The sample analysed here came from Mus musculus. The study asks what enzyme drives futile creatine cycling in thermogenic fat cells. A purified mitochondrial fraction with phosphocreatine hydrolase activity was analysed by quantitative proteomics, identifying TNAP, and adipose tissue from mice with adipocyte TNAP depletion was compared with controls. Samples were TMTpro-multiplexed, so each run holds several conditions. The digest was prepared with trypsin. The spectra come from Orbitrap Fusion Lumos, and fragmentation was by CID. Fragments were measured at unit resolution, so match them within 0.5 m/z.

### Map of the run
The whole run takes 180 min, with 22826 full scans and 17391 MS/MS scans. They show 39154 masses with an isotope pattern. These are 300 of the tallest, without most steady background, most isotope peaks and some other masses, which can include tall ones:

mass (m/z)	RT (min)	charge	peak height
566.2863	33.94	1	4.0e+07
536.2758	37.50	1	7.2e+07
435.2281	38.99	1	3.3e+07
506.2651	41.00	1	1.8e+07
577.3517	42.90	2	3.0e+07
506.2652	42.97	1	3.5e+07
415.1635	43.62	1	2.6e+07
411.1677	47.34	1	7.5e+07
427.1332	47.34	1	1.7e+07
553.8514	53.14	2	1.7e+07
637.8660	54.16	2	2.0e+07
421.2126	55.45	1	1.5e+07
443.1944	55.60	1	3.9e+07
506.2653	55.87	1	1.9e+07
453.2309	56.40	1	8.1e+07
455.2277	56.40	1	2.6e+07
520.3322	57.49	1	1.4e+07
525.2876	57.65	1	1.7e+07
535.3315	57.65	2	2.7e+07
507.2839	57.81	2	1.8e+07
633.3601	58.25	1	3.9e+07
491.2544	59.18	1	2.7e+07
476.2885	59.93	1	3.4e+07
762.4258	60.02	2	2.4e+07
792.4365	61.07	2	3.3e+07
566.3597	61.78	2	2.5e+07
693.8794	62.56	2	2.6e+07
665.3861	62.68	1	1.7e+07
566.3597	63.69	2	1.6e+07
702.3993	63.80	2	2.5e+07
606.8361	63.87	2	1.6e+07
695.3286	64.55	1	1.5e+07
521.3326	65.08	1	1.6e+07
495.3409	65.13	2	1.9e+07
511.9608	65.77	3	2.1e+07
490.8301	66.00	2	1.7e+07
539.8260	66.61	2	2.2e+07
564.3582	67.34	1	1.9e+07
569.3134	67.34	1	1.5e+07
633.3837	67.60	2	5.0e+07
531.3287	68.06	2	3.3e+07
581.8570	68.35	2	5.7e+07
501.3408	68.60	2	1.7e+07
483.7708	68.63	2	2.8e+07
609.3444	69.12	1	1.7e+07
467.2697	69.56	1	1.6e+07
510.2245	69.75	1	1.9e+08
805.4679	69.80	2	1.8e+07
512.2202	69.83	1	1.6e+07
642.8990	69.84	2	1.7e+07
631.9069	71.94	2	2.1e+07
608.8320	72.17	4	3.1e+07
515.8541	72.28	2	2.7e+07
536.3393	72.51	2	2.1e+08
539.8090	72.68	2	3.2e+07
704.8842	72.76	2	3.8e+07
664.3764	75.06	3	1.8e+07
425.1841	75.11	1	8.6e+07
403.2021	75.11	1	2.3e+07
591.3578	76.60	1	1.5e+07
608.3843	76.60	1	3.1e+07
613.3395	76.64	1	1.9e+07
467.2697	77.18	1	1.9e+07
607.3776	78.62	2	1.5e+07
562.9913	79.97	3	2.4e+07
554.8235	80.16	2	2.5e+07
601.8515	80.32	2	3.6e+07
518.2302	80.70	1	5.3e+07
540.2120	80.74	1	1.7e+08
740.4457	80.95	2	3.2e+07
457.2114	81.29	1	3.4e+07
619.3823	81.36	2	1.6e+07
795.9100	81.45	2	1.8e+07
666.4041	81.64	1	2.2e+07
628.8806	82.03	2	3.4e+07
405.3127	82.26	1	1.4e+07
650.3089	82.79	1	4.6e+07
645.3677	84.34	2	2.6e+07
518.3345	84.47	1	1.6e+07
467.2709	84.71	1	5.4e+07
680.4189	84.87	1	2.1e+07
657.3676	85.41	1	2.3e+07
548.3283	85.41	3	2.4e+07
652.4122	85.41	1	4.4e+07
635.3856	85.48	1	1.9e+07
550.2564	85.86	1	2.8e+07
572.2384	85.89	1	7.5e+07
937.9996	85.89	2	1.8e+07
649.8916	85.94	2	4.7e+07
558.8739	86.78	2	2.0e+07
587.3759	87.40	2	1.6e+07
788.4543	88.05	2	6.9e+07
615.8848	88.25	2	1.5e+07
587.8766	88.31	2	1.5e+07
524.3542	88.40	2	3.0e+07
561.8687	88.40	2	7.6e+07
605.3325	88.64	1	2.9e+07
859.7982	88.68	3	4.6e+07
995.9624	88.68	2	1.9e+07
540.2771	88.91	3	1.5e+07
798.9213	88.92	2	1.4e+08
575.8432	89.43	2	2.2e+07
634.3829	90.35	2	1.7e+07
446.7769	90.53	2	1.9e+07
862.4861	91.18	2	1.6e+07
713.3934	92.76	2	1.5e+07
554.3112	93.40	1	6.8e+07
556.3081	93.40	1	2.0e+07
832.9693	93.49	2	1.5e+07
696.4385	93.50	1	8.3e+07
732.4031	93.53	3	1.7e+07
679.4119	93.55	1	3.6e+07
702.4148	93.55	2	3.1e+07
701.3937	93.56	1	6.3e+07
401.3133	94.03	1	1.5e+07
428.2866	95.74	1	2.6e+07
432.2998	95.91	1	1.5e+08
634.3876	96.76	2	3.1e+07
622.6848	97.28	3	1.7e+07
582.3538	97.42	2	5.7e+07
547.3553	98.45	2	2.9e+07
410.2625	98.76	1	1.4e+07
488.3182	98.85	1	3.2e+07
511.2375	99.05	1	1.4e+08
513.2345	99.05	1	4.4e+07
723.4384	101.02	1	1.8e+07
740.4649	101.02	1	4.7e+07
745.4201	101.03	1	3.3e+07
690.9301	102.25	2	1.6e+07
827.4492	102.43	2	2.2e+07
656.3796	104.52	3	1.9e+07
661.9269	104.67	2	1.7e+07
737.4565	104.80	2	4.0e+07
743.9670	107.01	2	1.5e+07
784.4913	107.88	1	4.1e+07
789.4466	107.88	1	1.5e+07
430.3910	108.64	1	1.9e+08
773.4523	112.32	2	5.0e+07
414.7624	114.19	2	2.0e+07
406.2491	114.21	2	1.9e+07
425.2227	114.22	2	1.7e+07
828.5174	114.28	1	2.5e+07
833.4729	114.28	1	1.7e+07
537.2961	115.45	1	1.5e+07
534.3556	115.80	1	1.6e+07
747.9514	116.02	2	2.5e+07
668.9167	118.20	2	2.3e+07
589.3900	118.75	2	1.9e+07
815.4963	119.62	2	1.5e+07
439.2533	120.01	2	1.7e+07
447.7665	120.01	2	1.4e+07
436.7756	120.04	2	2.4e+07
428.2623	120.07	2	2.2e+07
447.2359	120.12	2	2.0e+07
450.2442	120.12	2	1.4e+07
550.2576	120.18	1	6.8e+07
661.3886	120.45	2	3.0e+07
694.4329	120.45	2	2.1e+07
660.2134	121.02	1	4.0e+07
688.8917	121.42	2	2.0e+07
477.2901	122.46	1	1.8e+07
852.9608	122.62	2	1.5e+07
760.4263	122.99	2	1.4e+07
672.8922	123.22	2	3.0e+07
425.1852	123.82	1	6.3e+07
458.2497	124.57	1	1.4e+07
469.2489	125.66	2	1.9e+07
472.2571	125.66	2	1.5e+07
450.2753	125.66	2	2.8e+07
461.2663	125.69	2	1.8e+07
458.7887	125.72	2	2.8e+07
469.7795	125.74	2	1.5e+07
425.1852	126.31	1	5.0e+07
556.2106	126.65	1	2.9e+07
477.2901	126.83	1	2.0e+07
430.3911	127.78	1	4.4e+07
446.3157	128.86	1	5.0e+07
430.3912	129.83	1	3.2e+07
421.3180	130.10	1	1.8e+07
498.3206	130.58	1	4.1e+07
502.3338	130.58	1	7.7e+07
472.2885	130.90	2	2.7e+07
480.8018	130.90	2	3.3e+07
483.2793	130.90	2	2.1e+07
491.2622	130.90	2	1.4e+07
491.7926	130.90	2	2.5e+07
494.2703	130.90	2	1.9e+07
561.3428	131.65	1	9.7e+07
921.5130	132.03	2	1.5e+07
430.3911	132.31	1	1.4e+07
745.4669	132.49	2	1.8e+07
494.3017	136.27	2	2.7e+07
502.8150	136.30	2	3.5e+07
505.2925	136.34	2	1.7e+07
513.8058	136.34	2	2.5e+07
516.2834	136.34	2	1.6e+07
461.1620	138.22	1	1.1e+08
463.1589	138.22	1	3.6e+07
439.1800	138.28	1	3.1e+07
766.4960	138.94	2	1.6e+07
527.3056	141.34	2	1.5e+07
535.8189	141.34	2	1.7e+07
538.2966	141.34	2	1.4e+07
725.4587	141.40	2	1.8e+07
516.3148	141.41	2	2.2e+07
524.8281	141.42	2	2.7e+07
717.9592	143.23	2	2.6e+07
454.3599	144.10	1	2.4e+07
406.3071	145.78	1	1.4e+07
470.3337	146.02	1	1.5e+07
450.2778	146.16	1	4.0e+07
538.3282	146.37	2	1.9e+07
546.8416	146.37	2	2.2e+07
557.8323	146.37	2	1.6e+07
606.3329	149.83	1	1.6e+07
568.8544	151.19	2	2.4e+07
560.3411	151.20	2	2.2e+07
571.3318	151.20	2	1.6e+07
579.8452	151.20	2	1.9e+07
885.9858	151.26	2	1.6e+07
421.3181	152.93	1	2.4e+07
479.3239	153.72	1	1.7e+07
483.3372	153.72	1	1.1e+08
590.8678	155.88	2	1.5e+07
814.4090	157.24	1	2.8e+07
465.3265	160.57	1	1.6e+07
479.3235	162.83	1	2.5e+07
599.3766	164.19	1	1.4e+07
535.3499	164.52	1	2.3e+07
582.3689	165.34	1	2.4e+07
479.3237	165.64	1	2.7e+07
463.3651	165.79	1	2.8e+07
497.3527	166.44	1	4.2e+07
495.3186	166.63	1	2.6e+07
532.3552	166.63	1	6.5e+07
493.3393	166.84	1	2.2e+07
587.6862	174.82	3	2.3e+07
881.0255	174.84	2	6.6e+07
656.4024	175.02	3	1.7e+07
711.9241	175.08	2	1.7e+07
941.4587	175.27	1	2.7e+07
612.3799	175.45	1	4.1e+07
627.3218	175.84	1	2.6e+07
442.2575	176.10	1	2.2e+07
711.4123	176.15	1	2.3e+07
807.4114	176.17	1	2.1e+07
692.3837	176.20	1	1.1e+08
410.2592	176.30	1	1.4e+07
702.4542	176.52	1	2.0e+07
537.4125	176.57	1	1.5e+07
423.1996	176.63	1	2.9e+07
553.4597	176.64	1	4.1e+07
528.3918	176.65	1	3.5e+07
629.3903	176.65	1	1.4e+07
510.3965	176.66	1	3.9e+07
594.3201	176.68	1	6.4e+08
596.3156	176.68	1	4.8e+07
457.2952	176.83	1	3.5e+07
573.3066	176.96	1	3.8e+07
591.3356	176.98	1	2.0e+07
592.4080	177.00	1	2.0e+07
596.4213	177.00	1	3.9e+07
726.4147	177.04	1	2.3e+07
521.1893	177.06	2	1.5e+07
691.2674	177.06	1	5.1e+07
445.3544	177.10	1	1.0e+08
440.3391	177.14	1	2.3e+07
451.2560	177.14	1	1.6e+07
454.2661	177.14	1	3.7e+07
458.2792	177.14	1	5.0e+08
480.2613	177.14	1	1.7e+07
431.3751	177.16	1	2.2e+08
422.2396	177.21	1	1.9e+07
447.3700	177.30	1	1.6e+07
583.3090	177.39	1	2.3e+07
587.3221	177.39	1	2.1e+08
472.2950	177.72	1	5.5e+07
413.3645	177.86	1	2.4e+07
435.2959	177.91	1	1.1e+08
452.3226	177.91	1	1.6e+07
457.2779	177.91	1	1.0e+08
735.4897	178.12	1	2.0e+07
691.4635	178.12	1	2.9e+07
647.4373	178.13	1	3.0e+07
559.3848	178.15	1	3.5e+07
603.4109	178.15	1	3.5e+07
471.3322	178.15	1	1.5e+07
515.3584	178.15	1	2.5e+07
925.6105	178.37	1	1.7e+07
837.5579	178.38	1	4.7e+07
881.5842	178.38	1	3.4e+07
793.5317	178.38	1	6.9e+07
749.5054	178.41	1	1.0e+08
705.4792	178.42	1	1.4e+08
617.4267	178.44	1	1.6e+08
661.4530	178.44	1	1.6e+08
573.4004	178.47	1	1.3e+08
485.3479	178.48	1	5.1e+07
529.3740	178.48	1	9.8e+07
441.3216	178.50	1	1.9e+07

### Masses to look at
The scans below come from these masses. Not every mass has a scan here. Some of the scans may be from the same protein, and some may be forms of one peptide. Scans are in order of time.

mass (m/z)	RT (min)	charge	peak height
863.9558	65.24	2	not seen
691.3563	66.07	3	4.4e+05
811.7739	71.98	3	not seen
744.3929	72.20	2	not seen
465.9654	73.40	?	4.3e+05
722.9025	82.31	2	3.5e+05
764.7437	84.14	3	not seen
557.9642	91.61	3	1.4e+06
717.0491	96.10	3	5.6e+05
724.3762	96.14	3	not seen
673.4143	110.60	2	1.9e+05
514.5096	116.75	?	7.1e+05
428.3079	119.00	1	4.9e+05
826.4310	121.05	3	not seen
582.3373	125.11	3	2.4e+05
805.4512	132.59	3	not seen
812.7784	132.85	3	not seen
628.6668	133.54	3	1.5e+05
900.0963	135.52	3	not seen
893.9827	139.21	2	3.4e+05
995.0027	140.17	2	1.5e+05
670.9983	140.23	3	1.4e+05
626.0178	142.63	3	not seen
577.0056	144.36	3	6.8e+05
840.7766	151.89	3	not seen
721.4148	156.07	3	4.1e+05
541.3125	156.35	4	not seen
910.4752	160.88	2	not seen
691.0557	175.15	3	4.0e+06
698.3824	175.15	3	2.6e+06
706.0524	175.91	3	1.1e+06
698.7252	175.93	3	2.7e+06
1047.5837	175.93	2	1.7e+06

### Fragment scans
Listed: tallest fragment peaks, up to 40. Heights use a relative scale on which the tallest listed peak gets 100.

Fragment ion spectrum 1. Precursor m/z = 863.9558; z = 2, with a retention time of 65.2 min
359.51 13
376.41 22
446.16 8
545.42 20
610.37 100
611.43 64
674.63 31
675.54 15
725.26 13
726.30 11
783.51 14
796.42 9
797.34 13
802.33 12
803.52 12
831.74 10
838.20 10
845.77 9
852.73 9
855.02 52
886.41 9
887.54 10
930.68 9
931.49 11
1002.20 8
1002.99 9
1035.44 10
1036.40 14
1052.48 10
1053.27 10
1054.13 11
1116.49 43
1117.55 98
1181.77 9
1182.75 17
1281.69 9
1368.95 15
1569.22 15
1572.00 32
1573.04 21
Matched peaks: 376.41 [y1], 610.37 [y3], 725.26 [y4], 796.42 [y5], 1182.75 [y8], 1281.69 [y9], 1368.95 [y10], 359.51 [b1], 446.16 [b2], 545.42 [b3], 674.63 [b4], 802.33 [b5], 931.49 [b6], 1117.55 [b8], 855.02 [precursor-H2O++], 675.54 [b4 iso1]
Assignment: (tmt)-ESVEQQ(deam)ADSFK(tmt)
Reliability: possible
Alternative assignments: (tmt)-ESVEQQADSFK(tmt) picked at isotope +1 [unlikely]; (tmt)-ESVEQ(deam)QADSFK(tmt) [unlikely]

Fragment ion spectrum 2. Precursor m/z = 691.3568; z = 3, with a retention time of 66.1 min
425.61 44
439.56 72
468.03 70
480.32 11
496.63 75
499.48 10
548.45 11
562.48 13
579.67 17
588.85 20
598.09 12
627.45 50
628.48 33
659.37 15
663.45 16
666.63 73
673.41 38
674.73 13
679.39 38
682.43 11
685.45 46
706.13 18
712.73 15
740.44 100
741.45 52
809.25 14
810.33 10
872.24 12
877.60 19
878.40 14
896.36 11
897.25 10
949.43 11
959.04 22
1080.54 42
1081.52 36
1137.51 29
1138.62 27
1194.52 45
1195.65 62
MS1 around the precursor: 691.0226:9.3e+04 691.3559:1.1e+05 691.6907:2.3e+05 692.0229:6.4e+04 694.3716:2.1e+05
Matched peaks: 809.25 [y8], 896.36 [y9], 1080.54 [y11], 1137.51 [y12], 1194.52 [y13], 598.09 [y13++], 666.63 [y14++], 872.24 [y18++], 499.48 [b3], 627.45 [b4], 740.44 [b5], 877.60 [b6], 439.56 [b6++], 468.03 [b7++], 496.63 [b8++], 949.43 [b18++], 741.45 [b5 iso1], 1081.52 [y11 iso1]
Assignment: [+229.1629]-VLGQLHGGPSSCSATGTNR picked at isotope +1
Reliability: probable

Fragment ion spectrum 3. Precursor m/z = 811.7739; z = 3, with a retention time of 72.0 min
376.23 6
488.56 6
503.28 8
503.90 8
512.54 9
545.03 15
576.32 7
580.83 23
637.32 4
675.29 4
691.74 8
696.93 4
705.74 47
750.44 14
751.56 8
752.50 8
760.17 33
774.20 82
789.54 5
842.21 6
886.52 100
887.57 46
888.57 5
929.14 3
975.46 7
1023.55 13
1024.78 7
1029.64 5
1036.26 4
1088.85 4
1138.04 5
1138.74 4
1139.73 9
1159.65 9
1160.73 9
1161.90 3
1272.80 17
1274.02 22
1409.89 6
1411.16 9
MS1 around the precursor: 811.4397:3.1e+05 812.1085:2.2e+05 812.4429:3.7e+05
Matched peaks: 376.23 [y1], 576.32 [y3], 675.29 [y4], 789.54 [y5], 886.52 [y6], 1023.55 [y7], 512.54 [y7++], 1274.02 [y9], 842.21 [y14++], 750.44 [b4], 975.46 [b7], 1088.85 [b8], 545.03 [b8++], 1159.65 [b9], 1272.80 [b10], 1409.89 [b11], 705.74 [b11++], 774.20 [b12++], 929.14 [b15++], 751.56 [b4 iso1], 887.57 [y6 iso1]
Assignment: (tmt)-DQNYPGAIAIHHPNVAEK(tmt) picked at isotope +1
Reliability: probable

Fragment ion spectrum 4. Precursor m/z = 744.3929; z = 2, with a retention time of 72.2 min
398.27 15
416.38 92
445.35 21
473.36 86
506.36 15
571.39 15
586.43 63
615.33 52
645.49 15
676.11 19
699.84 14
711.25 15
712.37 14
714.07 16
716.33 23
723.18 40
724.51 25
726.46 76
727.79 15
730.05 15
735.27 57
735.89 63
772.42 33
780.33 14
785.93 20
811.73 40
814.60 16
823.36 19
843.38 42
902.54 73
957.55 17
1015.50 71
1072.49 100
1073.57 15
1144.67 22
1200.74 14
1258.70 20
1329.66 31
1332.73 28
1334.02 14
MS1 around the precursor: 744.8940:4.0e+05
Matched peaks: 416.38 [y3], 645.49 [y5], 716.33 [y6], 902.54 [y7], 1015.50 [y8], 1144.67 [y9], 473.36 [b2], 586.43 [b3], 772.42 [b4], 843.38 [b5], 957.55 [b6], 1072.49 [b7], 1200.74 [b8], 398.27 [y3-H2O], 445.35 [a2], 735.89 [precursor-H2O++], 1073.57 [b7 iso1]
Assignment: (tmt)-NEIWANDQIR
Reliability: confident

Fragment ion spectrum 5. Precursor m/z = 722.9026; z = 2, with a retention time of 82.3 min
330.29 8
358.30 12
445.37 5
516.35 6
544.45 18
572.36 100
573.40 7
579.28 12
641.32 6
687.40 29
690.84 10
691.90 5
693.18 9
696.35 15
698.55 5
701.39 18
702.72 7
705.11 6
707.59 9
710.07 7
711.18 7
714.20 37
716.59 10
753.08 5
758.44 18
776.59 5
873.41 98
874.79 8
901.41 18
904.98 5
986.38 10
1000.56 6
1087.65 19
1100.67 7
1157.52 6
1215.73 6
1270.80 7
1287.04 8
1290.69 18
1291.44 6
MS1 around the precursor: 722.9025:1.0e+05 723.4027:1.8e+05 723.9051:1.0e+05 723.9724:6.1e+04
Matched peaks: 572.36 [y5], 1087.65 [y10], 544.45 [y10++], 358.30 [b1], 873.41 [b6], 1100.67 [b8], 1157.52 [b9], 1270.80 [b10], 330.29 [a1], 687.40 [y6 or b4], 758.44 [y7 or b5], 986.38 [y9 or b7], 714.20 [precursor-H2O++], 573.40 [y5 iso1]
Assignment: (tmt)-QTVEADINGLR
Reliability: confident

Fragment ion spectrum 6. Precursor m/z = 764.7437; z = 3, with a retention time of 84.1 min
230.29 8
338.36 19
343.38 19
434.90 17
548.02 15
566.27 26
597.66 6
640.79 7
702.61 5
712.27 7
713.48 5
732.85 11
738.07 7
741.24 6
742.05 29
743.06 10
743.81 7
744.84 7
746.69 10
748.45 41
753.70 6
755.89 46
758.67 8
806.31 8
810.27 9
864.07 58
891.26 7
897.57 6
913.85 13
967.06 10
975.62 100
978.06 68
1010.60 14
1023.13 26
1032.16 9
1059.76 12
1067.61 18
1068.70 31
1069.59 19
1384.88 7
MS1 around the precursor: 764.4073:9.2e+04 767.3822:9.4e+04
Matched peaks: 338.36 [y2], 566.27 [y4], 810.27 [y6], 975.62 [y15++], 343.38 [b1], 434.90 [b4++], 548.02 [b6++], 597.66 [b7++], 640.79 [b8++], 742.05 [b10++], 806.31 [b11++], 864.07 [b12++], 913.85 [b13++], 978.06 [b14++], 1059.76 [b15++], 732.85 [b10-H2O++]
Assignment: (tmt)-LPAK(tmt)PEVSSDEDVQ(deam)YR
Reliability: confident

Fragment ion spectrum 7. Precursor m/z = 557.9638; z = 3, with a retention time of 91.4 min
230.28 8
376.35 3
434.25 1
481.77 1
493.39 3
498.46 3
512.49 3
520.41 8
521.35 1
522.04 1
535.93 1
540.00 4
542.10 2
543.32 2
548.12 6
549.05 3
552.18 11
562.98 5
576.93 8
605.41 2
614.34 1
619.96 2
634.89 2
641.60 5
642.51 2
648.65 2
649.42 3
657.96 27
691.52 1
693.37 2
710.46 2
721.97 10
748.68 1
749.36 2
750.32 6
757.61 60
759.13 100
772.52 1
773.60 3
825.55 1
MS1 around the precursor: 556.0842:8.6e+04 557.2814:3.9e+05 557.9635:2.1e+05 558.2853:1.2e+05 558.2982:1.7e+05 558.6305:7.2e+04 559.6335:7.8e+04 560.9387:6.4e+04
Matched peaks: 376.35 [y1], 520.41 [y3], 619.96 [y8++], 576.93 [b7++], 552.18 [precursor-H2O+++], 521.35 [y3 iso1]
Assignment: (tmt)-GFYIYQEGSK(tmt) with a sodium ion in place of a proton (+21.982 Da) (unlocalised)
Reliability: possible

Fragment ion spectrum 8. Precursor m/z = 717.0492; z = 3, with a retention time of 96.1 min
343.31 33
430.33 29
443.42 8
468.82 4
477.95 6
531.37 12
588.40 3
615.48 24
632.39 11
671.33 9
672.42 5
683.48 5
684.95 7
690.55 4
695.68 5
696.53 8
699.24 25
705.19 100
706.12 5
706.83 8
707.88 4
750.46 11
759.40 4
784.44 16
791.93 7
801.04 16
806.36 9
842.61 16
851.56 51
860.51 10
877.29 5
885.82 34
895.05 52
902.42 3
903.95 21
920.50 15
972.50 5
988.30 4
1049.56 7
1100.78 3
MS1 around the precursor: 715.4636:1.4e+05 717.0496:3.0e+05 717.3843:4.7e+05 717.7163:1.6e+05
Matched peaks: 430.33 [y4], 531.37 [y5], 632.39 [y6], 806.36 [y8], 920.50 [y9], 1049.56 [y10], 683.48 [y13++], 784.44 [b5], 1100.78 [b8], 615.48 [b9++], 759.40 [b12++], 860.51 [b14++], 988.30 [b17++], 750.46 [b12-H2O++], 801.04 [b13-H2O++], 851.56 [b14-H2O++], 443.42 [a2], 343.31 [y3 or b1], 895.05 [b15-H2O++ or y17-H2O++], 903.95 [y17++ or b15++]
Assignment: (tmt)-LQSLLTSQENSSTTSPAR
Reliability: confident

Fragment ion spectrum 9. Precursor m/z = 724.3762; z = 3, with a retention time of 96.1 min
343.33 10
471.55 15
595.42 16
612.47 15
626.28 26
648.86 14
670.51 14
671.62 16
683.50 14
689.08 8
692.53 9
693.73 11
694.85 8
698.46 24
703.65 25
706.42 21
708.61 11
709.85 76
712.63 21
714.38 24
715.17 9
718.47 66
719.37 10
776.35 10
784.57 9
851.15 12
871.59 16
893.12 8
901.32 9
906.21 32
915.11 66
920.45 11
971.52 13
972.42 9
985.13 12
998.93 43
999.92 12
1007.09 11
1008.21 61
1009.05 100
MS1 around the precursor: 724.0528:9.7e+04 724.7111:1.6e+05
Matched peaks: 920.45 [y9], 851.15 [y16++], 671.62 [b4], 784.57 [b5], 626.28 [b9++], 683.50 [b10++], 871.59 [b14++], 998.93 [b17++], 343.33 [b1 or y3], 906.21 [b15-H2O++ or y17-H2O++], 915.11 [y17++ or b15++], 718.47 [precursor-H2O+++]
Assignment: (tmt)-LQSLLTSQENSSTTSPAR with a sodium ion in place of a proton (+21.982 Da) (unlocalised)
Reliability: possible

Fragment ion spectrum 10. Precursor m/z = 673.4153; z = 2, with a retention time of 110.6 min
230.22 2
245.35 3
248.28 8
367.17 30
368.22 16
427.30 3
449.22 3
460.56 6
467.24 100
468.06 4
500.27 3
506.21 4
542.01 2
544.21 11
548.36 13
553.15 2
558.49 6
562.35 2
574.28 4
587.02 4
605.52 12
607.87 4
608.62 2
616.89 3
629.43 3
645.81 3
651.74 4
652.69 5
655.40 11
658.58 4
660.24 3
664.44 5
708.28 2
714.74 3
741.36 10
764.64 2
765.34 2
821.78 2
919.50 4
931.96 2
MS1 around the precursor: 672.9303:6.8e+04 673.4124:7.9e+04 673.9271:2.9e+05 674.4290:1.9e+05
Matched peaks: nothing assigned
Assignment: no confident match

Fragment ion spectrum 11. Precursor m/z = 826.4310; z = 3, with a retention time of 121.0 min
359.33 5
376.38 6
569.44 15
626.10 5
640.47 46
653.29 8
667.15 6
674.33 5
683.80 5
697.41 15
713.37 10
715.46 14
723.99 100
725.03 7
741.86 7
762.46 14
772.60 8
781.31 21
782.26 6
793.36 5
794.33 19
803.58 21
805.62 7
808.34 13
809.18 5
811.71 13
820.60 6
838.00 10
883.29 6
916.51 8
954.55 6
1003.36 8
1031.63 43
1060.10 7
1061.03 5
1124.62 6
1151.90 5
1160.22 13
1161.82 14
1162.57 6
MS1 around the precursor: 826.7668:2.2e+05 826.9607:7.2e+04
Matched peaks: nothing assigned
Assignment: not identified

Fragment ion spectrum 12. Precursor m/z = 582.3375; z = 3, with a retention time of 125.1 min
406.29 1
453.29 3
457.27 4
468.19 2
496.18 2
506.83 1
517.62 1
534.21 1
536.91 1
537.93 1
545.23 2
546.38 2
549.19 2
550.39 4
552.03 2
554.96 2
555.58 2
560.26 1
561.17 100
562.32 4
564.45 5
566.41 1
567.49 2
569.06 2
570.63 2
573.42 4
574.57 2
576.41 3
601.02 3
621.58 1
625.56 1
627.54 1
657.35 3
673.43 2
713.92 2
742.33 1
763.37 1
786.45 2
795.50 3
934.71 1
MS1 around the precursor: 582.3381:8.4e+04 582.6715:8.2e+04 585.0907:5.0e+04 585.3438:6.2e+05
Matched peaks: 601.02 [b8++], 657.35 [b9++], 576.41 [precursor-H2O+++]
Assignment: (tmt)-ERPM(ox)SLLQLLGSR
Reliability: probable

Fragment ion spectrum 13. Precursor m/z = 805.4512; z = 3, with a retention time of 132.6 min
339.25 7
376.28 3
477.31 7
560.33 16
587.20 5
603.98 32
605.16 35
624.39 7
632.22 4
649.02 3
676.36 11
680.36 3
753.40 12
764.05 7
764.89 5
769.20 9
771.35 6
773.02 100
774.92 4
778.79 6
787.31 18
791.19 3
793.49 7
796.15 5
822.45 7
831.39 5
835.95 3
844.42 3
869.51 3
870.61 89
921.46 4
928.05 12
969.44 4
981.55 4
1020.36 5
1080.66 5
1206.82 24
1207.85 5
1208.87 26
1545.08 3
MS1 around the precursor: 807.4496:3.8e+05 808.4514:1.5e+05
Matched peaks: 376.28 [y1], 477.31 [y2], 624.39 [y3], 753.40 [y4], 981.55 [y6], 1206.82 [y8], 603.98 [y8++], 773.02 [y11++], 928.05 [y15++], 560.33 [b4], 771.35 [b7], 1080.66 [b10], 1208.87 [b11], 605.16 [b11++], 774.92 [b14++], 831.39 [b15++], 969.44 [b17++], 764.05 [y11-H2O++], 870.61 [b8 or y14-H2O++], 1207.85 [y8 iso1]
Assignment: (tmt)-TSAAPGGVPLQPQDLEFTK(tmt)
Reliability: confident

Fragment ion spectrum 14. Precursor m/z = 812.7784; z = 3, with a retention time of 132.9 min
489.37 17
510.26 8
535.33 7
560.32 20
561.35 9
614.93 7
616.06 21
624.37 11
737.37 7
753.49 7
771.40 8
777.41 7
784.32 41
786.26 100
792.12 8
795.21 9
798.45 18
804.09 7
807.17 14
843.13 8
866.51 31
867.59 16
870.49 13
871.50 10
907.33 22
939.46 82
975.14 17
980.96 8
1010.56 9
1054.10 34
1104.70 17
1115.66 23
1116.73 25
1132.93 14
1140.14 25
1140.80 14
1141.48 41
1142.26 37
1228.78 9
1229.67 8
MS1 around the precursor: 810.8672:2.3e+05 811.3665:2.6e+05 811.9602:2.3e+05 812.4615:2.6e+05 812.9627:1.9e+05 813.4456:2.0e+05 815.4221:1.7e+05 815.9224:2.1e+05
Matched peaks: 624.37 [y3], 866.51 [y5], 1228.78 [y8], 614.93 [y8++], 784.32 [y11++], 939.46 [y15++], 489.37 [b3], 560.32 [b4], 771.40 [b7], 870.49 [b8], 786.26 [b14++], 907.33 [b16++], 980.96 [b17++], 561.35 [b4 iso1], 867.59 [y5 iso1], 871.50 [b8 iso1], 1229.67 [y8 iso1]
Assignment: (tmt)-TSAAPGGVPLQPQDLEFTK(tmt) with a sodium ion in place of a proton (+21.982 Da) (unlocalised)
Reliability: possible

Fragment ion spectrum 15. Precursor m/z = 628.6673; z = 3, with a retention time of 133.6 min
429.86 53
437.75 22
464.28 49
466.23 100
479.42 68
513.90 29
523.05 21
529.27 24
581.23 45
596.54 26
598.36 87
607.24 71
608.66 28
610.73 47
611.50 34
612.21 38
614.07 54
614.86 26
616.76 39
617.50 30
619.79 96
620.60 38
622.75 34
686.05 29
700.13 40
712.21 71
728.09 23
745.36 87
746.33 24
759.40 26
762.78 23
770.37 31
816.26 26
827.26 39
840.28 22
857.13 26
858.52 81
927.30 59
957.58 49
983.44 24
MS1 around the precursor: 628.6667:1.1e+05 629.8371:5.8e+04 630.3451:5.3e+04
Matched peaks: 466.23 [y4], 581.23 [y5], 712.21 [y6], 840.28 [y7], 927.30 [y8], 464.28 [y8++], 728.09 [y13++], 529.27 [b3], 745.36 [b5], 858.52 [b6], 957.58 [b7], 479.42 [b7++], 523.05 [b8++], 827.26 [b13++], 513.90 [y9++ or b8-H2O++], 622.75 [precursor-H2O+++], 746.33 [b5 iso1]
Assignment: (tmt)-SIVTDLVSQMDPHGR
Reliability: confident

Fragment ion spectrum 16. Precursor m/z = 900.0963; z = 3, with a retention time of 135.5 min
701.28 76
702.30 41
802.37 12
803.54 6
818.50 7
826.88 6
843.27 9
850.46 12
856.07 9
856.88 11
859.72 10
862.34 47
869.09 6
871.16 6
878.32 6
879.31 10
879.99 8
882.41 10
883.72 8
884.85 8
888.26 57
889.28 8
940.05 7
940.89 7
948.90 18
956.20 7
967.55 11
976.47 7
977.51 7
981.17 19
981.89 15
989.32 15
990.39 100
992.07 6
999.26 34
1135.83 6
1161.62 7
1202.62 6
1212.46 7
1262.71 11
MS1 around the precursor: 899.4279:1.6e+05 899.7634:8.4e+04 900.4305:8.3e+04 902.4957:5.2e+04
Matched peaks: 701.28 [y6], 802.37 [y7], 948.90 [b17++], 999.26 [b18++], 1262.71 [b23++], 990.39 [b18-H2O++], 702.30 [y6 iso1]
Assignment: [+229.1629]-PGCFVAGADINMLSSCTTPQEATR
Reliability: possible

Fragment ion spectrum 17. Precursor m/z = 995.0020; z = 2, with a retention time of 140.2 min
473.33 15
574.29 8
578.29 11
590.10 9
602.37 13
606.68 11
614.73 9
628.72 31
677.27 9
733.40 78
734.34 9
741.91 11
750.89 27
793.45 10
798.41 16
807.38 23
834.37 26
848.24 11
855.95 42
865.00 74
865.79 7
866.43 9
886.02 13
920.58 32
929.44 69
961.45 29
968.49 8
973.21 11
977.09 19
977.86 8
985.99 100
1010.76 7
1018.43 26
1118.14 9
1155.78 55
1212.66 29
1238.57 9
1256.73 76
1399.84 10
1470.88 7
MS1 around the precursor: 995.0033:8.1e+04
Matched peaks: 733.40 [y6], 834.37 [y7], 1399.84 [y13], 1470.88 [y14], 590.10 [b4], 677.27 [b5], 848.24 [b7], 961.45 [b8], 1018.43 [b9], 1155.78 [b10], 578.29 [b10++], 1256.73 [b11], 750.89 [b13++], 807.38 [b14++], 865.00 [b15++], 929.44 [b16++], 628.72 [y11++ or b11++], 1238.57 [b11-H2O or y11-NH3], 985.99 [precursor-H2O++]
Assignment: (tmt)-SMAASGNLGHTPFLDEL
Reliability: confident

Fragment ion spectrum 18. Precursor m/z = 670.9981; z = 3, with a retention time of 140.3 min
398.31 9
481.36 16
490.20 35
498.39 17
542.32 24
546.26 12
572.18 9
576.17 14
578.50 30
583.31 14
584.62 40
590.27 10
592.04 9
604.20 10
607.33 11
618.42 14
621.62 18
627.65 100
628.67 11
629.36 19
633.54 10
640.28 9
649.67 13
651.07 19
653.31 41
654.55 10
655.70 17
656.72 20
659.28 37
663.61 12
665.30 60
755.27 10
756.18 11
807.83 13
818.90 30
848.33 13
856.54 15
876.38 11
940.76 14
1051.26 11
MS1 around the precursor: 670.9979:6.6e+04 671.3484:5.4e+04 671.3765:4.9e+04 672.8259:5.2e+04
Matched peaks: 398.31 [y3], 755.27 [y6], 856.54 [y7], 590.27 [b4], 848.33 [b7], 481.36 [b8++], 578.50 [b10++], 807.83 [b14++], 940.76 [b16++], 640.28 [y5-H2O], 665.30 [precursor-H2O+++]
Assignment: (tmt)-SMAASGNLGHTPFLDEL plus a sodium ion in place of a proton (+21.982 Da), site not determined
Reliability: possible

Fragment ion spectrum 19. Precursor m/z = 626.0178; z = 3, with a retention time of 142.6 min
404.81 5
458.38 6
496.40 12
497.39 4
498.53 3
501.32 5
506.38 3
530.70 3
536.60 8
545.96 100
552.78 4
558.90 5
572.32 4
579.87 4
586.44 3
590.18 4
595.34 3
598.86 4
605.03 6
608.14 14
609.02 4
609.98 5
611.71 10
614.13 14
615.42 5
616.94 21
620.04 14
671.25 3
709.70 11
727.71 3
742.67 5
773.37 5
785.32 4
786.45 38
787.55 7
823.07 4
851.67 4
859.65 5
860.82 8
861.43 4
Matched peaks: 458.38 [y4], 496.40 [y9++], 545.96 [y10++], 773.37 [y15++], 572.32 [b4], 786.45 [b6], 709.70 [y13++ or b12++], 620.04 [precursor-H2O+++], 787.55 [b6 iso1]
Assignment: (tmt)-TGAIVDVPVGEELLGR with a sodium ion in place of a proton (+21.982 Da) (unlocalised)
Reliability: probable

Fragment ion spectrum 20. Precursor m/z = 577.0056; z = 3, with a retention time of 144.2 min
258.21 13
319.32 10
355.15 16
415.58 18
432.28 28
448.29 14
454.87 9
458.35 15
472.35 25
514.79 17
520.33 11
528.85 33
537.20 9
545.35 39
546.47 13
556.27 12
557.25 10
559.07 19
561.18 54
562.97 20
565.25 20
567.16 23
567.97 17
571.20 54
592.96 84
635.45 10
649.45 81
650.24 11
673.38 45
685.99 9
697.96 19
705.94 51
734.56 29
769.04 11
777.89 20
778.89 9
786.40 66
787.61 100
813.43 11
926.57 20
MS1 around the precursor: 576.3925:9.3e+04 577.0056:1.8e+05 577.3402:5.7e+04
Matched peaks: 319.32 [y3], 432.28 [y4], 545.35 [y5], 673.38 [y6], 786.40 [y7], 685.99 [y12++], 258.21 [b2++], 472.35 [b6++], 528.85 [b7++], 592.96 [b8++], 649.45 [b9++], 705.94 [b10++], 734.56 [b11++], 777.89 [b12++], 813.43 [b5-NH3], 769.04 [b12-H2O++], 571.20 [precursor-H2O+++], 546.47 [y5 iso1]
Assignment: (tmt)-ERPMSLLQLLGSR
Reliability: confident

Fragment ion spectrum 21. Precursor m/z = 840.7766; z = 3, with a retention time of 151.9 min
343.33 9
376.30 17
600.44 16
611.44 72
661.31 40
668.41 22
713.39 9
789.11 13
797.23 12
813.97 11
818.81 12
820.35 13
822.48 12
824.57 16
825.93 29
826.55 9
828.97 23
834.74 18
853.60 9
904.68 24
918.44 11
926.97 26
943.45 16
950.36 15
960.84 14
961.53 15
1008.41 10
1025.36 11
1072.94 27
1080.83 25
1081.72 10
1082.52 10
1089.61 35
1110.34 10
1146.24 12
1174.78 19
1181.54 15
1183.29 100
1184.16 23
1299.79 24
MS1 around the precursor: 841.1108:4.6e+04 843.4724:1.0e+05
Matched peaks: nothing assigned
Assignment: unknown

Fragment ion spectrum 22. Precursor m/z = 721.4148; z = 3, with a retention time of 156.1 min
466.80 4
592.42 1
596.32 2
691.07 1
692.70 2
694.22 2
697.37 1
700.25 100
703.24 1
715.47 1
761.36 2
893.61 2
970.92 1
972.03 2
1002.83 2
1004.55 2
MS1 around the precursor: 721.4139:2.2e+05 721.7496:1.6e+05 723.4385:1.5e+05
Matched peaks: 700.25 [y5]
Assignment: (tmt)-M(ox)GLVDQLVEPLGPGIK(tmt) and a sodium ion in place of a proton (+21.982 Da), position not fixed by the fragments
Reliability: unlikely

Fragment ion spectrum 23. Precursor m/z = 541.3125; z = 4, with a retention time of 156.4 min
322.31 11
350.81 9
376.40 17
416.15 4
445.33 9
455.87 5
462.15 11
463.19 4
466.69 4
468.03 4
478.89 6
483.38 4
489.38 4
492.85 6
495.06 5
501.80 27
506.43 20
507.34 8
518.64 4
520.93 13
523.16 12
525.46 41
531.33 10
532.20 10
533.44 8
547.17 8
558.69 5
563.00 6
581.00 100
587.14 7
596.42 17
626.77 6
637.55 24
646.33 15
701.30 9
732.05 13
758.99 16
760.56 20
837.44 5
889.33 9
Matched peaks: 376.40 [y1], 489.38 [y2], 322.31 [y4++], 350.81 [y5++], 455.87 [y7++], 531.33 [y8++], 581.00 [y9++], 637.55 [y10++], 701.30 [y11++], 758.99 [y12++], 547.17 [b3], 646.33 [b4], 889.33 [b6], 445.33 [b6++], 626.77 [b9++], 732.05 [b11++], 760.56 [b12++], 837.44 [b14++], 416.15 [b2-H2O]
Assignment: (tmt)-M(ox)GLVDQLVEPLGPGIK(tmt) + a sodium ion in place of a proton (+21.982 Da) (site open)
Reliability: probable

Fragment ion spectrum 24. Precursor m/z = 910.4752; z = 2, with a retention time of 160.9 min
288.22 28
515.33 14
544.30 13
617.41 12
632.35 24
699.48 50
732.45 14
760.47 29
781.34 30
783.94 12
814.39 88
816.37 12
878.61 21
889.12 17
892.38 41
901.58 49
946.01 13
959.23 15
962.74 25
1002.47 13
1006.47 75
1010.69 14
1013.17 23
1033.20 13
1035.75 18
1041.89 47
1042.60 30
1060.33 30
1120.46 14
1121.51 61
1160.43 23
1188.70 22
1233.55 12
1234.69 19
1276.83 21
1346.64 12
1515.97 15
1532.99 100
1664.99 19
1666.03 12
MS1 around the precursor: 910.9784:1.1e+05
Matched peaks: 288.22 [y2], 814.39 [y7], 1060.33 [y9], 1276.83 [y11], 544.30 [b3], 760.47 [b5], 1006.47 [b7], 1120.46 [b8], 1233.55 [b9], 1346.64 [b10], 1532.99 [b12], 732.45 [a5], 901.58 [precursor-H2O++]
Assignment: (tmt)-SLNSEMDNILAN(deam)LR
Reliability: likely

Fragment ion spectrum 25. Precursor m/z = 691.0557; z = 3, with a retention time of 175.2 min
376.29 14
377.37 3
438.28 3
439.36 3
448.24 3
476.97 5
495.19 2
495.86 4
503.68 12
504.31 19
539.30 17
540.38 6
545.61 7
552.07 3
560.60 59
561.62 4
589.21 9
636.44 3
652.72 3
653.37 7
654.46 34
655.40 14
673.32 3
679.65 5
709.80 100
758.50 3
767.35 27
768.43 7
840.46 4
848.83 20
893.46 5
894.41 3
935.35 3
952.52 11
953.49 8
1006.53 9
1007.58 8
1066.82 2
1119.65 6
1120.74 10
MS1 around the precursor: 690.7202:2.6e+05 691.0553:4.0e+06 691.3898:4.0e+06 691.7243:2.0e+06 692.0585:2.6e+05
Matched peaks: 376.29 [y1], 539.30 [y2], 654.46 [y3], 448.24 [y5++], 952.52 [y6], 476.97 [y6++], 893.46 [b6], 1006.53 [b7], 503.68 [b7++], 1119.65 [b8], 560.60 [b8++], 589.21 [b9++], 709.80 [b11++], 848.83 [b13++], 636.44 [y3-H2O], 767.35 [y4 or b12++], 377.37 [y1 iso1], 540.38 [y2 iso1], 655.40 [y3 iso1], 894.41 [b6 iso1]
Assignment: (tmt)-DSIFSNLIGQLDYK(tmt)
Reliability: confident

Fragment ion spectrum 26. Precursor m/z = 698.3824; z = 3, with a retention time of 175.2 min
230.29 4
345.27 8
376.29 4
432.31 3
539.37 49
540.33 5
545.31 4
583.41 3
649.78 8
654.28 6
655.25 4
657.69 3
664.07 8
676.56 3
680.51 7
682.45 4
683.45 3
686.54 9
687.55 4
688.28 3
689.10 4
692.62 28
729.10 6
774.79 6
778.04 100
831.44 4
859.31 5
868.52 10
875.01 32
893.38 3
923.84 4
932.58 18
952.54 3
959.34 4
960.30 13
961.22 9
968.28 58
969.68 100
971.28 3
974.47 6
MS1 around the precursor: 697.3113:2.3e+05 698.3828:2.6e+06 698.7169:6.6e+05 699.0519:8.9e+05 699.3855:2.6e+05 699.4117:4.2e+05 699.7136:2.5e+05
Relative to scan 25, this peptide measures about 21.98 Da heavier. Recurring here: scan 25's b6, y1 and y2. Moved by the same mass: that scan's y6 to 974.47.
Matched peaks: 376.29 [y1], 539.37 [y2], 974.47 [y6], 831.44 [y12++], 875.01 [y13++], 345.27 [b1], 432.31 [b2], 545.31 [b3], 893.38 [b6], 778.04 [b12++], 540.33 [y2 iso1]
Assignment: (tmt)-DSIFSNLIGQLDYK(tmt) + a sodium ion in place of a proton (+21.982 Da) (site open)
Reliability: probable

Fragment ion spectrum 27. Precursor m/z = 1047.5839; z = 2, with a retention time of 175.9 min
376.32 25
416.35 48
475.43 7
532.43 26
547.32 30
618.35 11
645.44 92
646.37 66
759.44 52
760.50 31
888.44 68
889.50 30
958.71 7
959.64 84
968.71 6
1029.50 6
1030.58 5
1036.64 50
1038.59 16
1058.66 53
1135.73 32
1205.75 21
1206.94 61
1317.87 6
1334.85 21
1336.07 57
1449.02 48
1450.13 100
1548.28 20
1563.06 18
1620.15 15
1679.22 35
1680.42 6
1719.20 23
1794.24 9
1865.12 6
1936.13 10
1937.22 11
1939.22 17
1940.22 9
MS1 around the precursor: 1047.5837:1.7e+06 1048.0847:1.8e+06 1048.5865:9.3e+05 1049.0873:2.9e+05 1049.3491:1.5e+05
Matched peaks: 376.32 [y1], 475.43 [y2], 532.43 [y3], 645.44 [y4], 1036.64 [y7], 1135.73 [y8], 1206.94 [y9], 1336.07 [y10], 1449.02 [y11], 1548.28 [y12], 1679.22 [y13], 1794.24 [y14], 416.35 [b2], 547.32 [b3], 759.44 [b5], 888.44 [b6], 959.64 [b7], 1058.66 [b8], 1205.75 [b9], 1334.85 [b10], 1563.06 [b12], 1620.15 [b13], 1719.20 [b14], 1317.87 [y10-H2O], 618.35 [a4], 1038.59 [precursor-H2O++]
Assignment: (tmt)-ADMVIEAVFEDLGVK(tmt)
Reliability: confident

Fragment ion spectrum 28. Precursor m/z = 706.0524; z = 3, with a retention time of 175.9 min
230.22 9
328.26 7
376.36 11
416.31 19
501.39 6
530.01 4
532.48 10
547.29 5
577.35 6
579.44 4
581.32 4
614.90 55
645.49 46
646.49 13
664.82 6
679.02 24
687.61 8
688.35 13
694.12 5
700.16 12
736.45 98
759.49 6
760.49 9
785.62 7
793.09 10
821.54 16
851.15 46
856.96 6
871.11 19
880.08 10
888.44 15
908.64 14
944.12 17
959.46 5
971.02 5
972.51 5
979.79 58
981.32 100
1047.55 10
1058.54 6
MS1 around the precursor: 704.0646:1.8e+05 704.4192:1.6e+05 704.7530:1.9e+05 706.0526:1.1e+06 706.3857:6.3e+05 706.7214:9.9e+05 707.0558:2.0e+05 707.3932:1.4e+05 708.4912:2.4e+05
Compared with scan 27, this peptide measures about 21.98 Da heavier. Recurring here: scan 27's b2, b3, b5, b6, b7, y1, y3 and y4.
Matched peaks: 376.36 [y1], 532.48 [y3], 645.49 [y4], 760.49 [y5], 579.44 [y8++], 614.90 [y9++], 785.62 [y12++], 851.15 [y13++], 908.64 [y14++], 416.31 [b2], 547.29 [b3], 759.49 [b5], 888.44 [b6], 959.46 [b7], 679.02 [b10++], 793.09 [b12++], 821.54 [b13++], 871.11 [b14++], 700.16 [precursor-H2O+++]
Assignment: (tmt)-ADMVIEAVFEDLGVK(tmt) with a sodium ion in place of a proton (+21.982 Da) (unlocalised)
Reliability: probable

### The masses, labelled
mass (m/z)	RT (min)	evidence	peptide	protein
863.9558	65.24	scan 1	(tmt)-ESVEQQ(deam)ADSFK(tmt) (modification uncertain)	Opa1
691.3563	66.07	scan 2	[+229.1629]-VLGQLHGGPSSCSATGTNR picked at isotope +1	Protease 1 (P15636) of Achromobacter lyticus, a contaminant
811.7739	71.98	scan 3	(tmt)-DQNYPGAIAIHHPNVAEK(tmt) picked at isotope +1	Protease 1 (P15636) of Achromobacter lyticus, a contaminant
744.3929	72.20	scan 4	(tmt)-NEIWANDQIR	Hadha
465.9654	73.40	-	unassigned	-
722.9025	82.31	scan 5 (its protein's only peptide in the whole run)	(tmt)-QTVEADINGLR	Krt12 (or a close relative), a contaminant (rests on one peptide)
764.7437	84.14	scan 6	(tmt)-LPAK(tmt)PEVSSDEDVQ(deam)YR	Hadha
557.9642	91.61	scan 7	(tmt)-GFYIYQEGSK(tmt), carrying a sodium ion in place of a proton (+21.982 Da) at an undetermined site (only a guess)	Hadha, if the peptide is right
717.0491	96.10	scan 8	(tmt)-LQSLLTSQENSSTTSPAR	Cr1l
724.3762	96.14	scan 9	(tmt)-LQSLLTSQENSSTTSPAR and a sodium ion in place of a proton (+21.982 Da), position not fixed by the fragments (only a guess)	Cr1l, if the peptide is right
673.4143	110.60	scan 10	unassigned	-
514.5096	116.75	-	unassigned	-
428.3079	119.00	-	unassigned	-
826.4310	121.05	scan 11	unassigned	-
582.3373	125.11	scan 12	(tmt)-ERPM(ox)SLLQLLGSR	Slc2a4
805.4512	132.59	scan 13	(tmt)-TSAAPGGVPLQPQDLEFTK(tmt)	Uqcrc2
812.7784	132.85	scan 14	(tmt)-TSAAPGGVPLQPQDLEFTK(tmt) with a sodium ion in place of a proton (+21.982 Da); the site is not settled (only a guess)	Uqcrc2, if the peptide is right
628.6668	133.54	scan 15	(tmt)-SIVTDLVSQMDPHGR	Opa1
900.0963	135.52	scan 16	[+229.1629]-PGCFVAGADINMLSSCTTPQEATR (uncertain)	Hadha, if the peptide is right
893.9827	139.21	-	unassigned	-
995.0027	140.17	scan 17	(tmt)-SMAASGNLGHTPFLDEL	Uqcrc2
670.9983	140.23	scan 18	(tmt)-SMAASGNLGHTPFLDEL, carrying a sodium ion in place of a proton (+21.982 Da) at an undetermined site (only a guess)	Uqcrc2, if the peptide is right
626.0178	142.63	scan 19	(tmt)-TGAIVDVPVGEELLGR plus a sodium ion in place of a proton (+21.982 Da), site not determined	Atp5f1a
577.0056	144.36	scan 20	(tmt)-ERPMSLLQLLGSR	Slc2a4
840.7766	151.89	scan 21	unassigned	-
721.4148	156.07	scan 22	(tmt)-M(ox)GLVDQLVEPLGPGIK(tmt) + a sodium ion in place of a proton (+21.982 Da) (site open) (only a guess)	Hadha, if the peptide is right
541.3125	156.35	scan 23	(tmt)-M(ox)GLVDQLVEPLGPGIK(tmt) + a sodium ion in place of a proton (+21.982 Da) (site open)	Hadha
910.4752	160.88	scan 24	(tmt)-SLNSEMDNILAN(deam)LR (uncertain)	Hadha, if the peptide is right
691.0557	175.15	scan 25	(tmt)-DSIFSNLIGQLDYK(tmt)	Hadha
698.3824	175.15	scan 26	(tmt)-DSIFSNLIGQLDYK(tmt) + a sodium ion in place of a proton (+21.982 Da) (site open)	Hadha
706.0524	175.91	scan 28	(tmt)-ADMVIEAVFEDLGVK(tmt), carrying a sodium ion in place of a proton (+21.982 Da) at an undetermined site	Hadha
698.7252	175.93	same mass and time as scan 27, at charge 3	(tmt)-ADMVIEAVFEDLGVK(tmt)	Hadha
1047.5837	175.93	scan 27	(tmt)-ADMVIEAVFEDLGVK(tmt)	Hadha

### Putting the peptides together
- Scans 1 and 15: 2 peptides of Dynamin-like GTPase OPA1, mitochondrial (Opa1, P58281). These scans cover residues 446-460 and 558-568 of its 960 residues.
- Scans 2 and 3: 2 peptides of Protease 1 (P15636, Achromobacter lyticus), a common contaminant. These scans cover residues 343-360 and 410-428 of its 653 residues.
- Scans 4, 6, 23, 25, 26, 27 and 28: 5 peptides of Trifunctional enzyme subunit alpha, mitochondrial (Hadha, Q8BMS1). These scans cover residues 77-86, 215-230, 423-436, 441-455 and 661-676 of its 763 residues. Scans 7, 16, 22 and 24 may belong here too.
- Scans 13 and 17: 2 peptides of Cytochrome b-c1 complex subunit 2, mitochondrial (Uqcrc2, Q9DB77). These scans cover residues 24-42 and 437-453 of its 453 residues. Scans 14 and 18 may belong here too.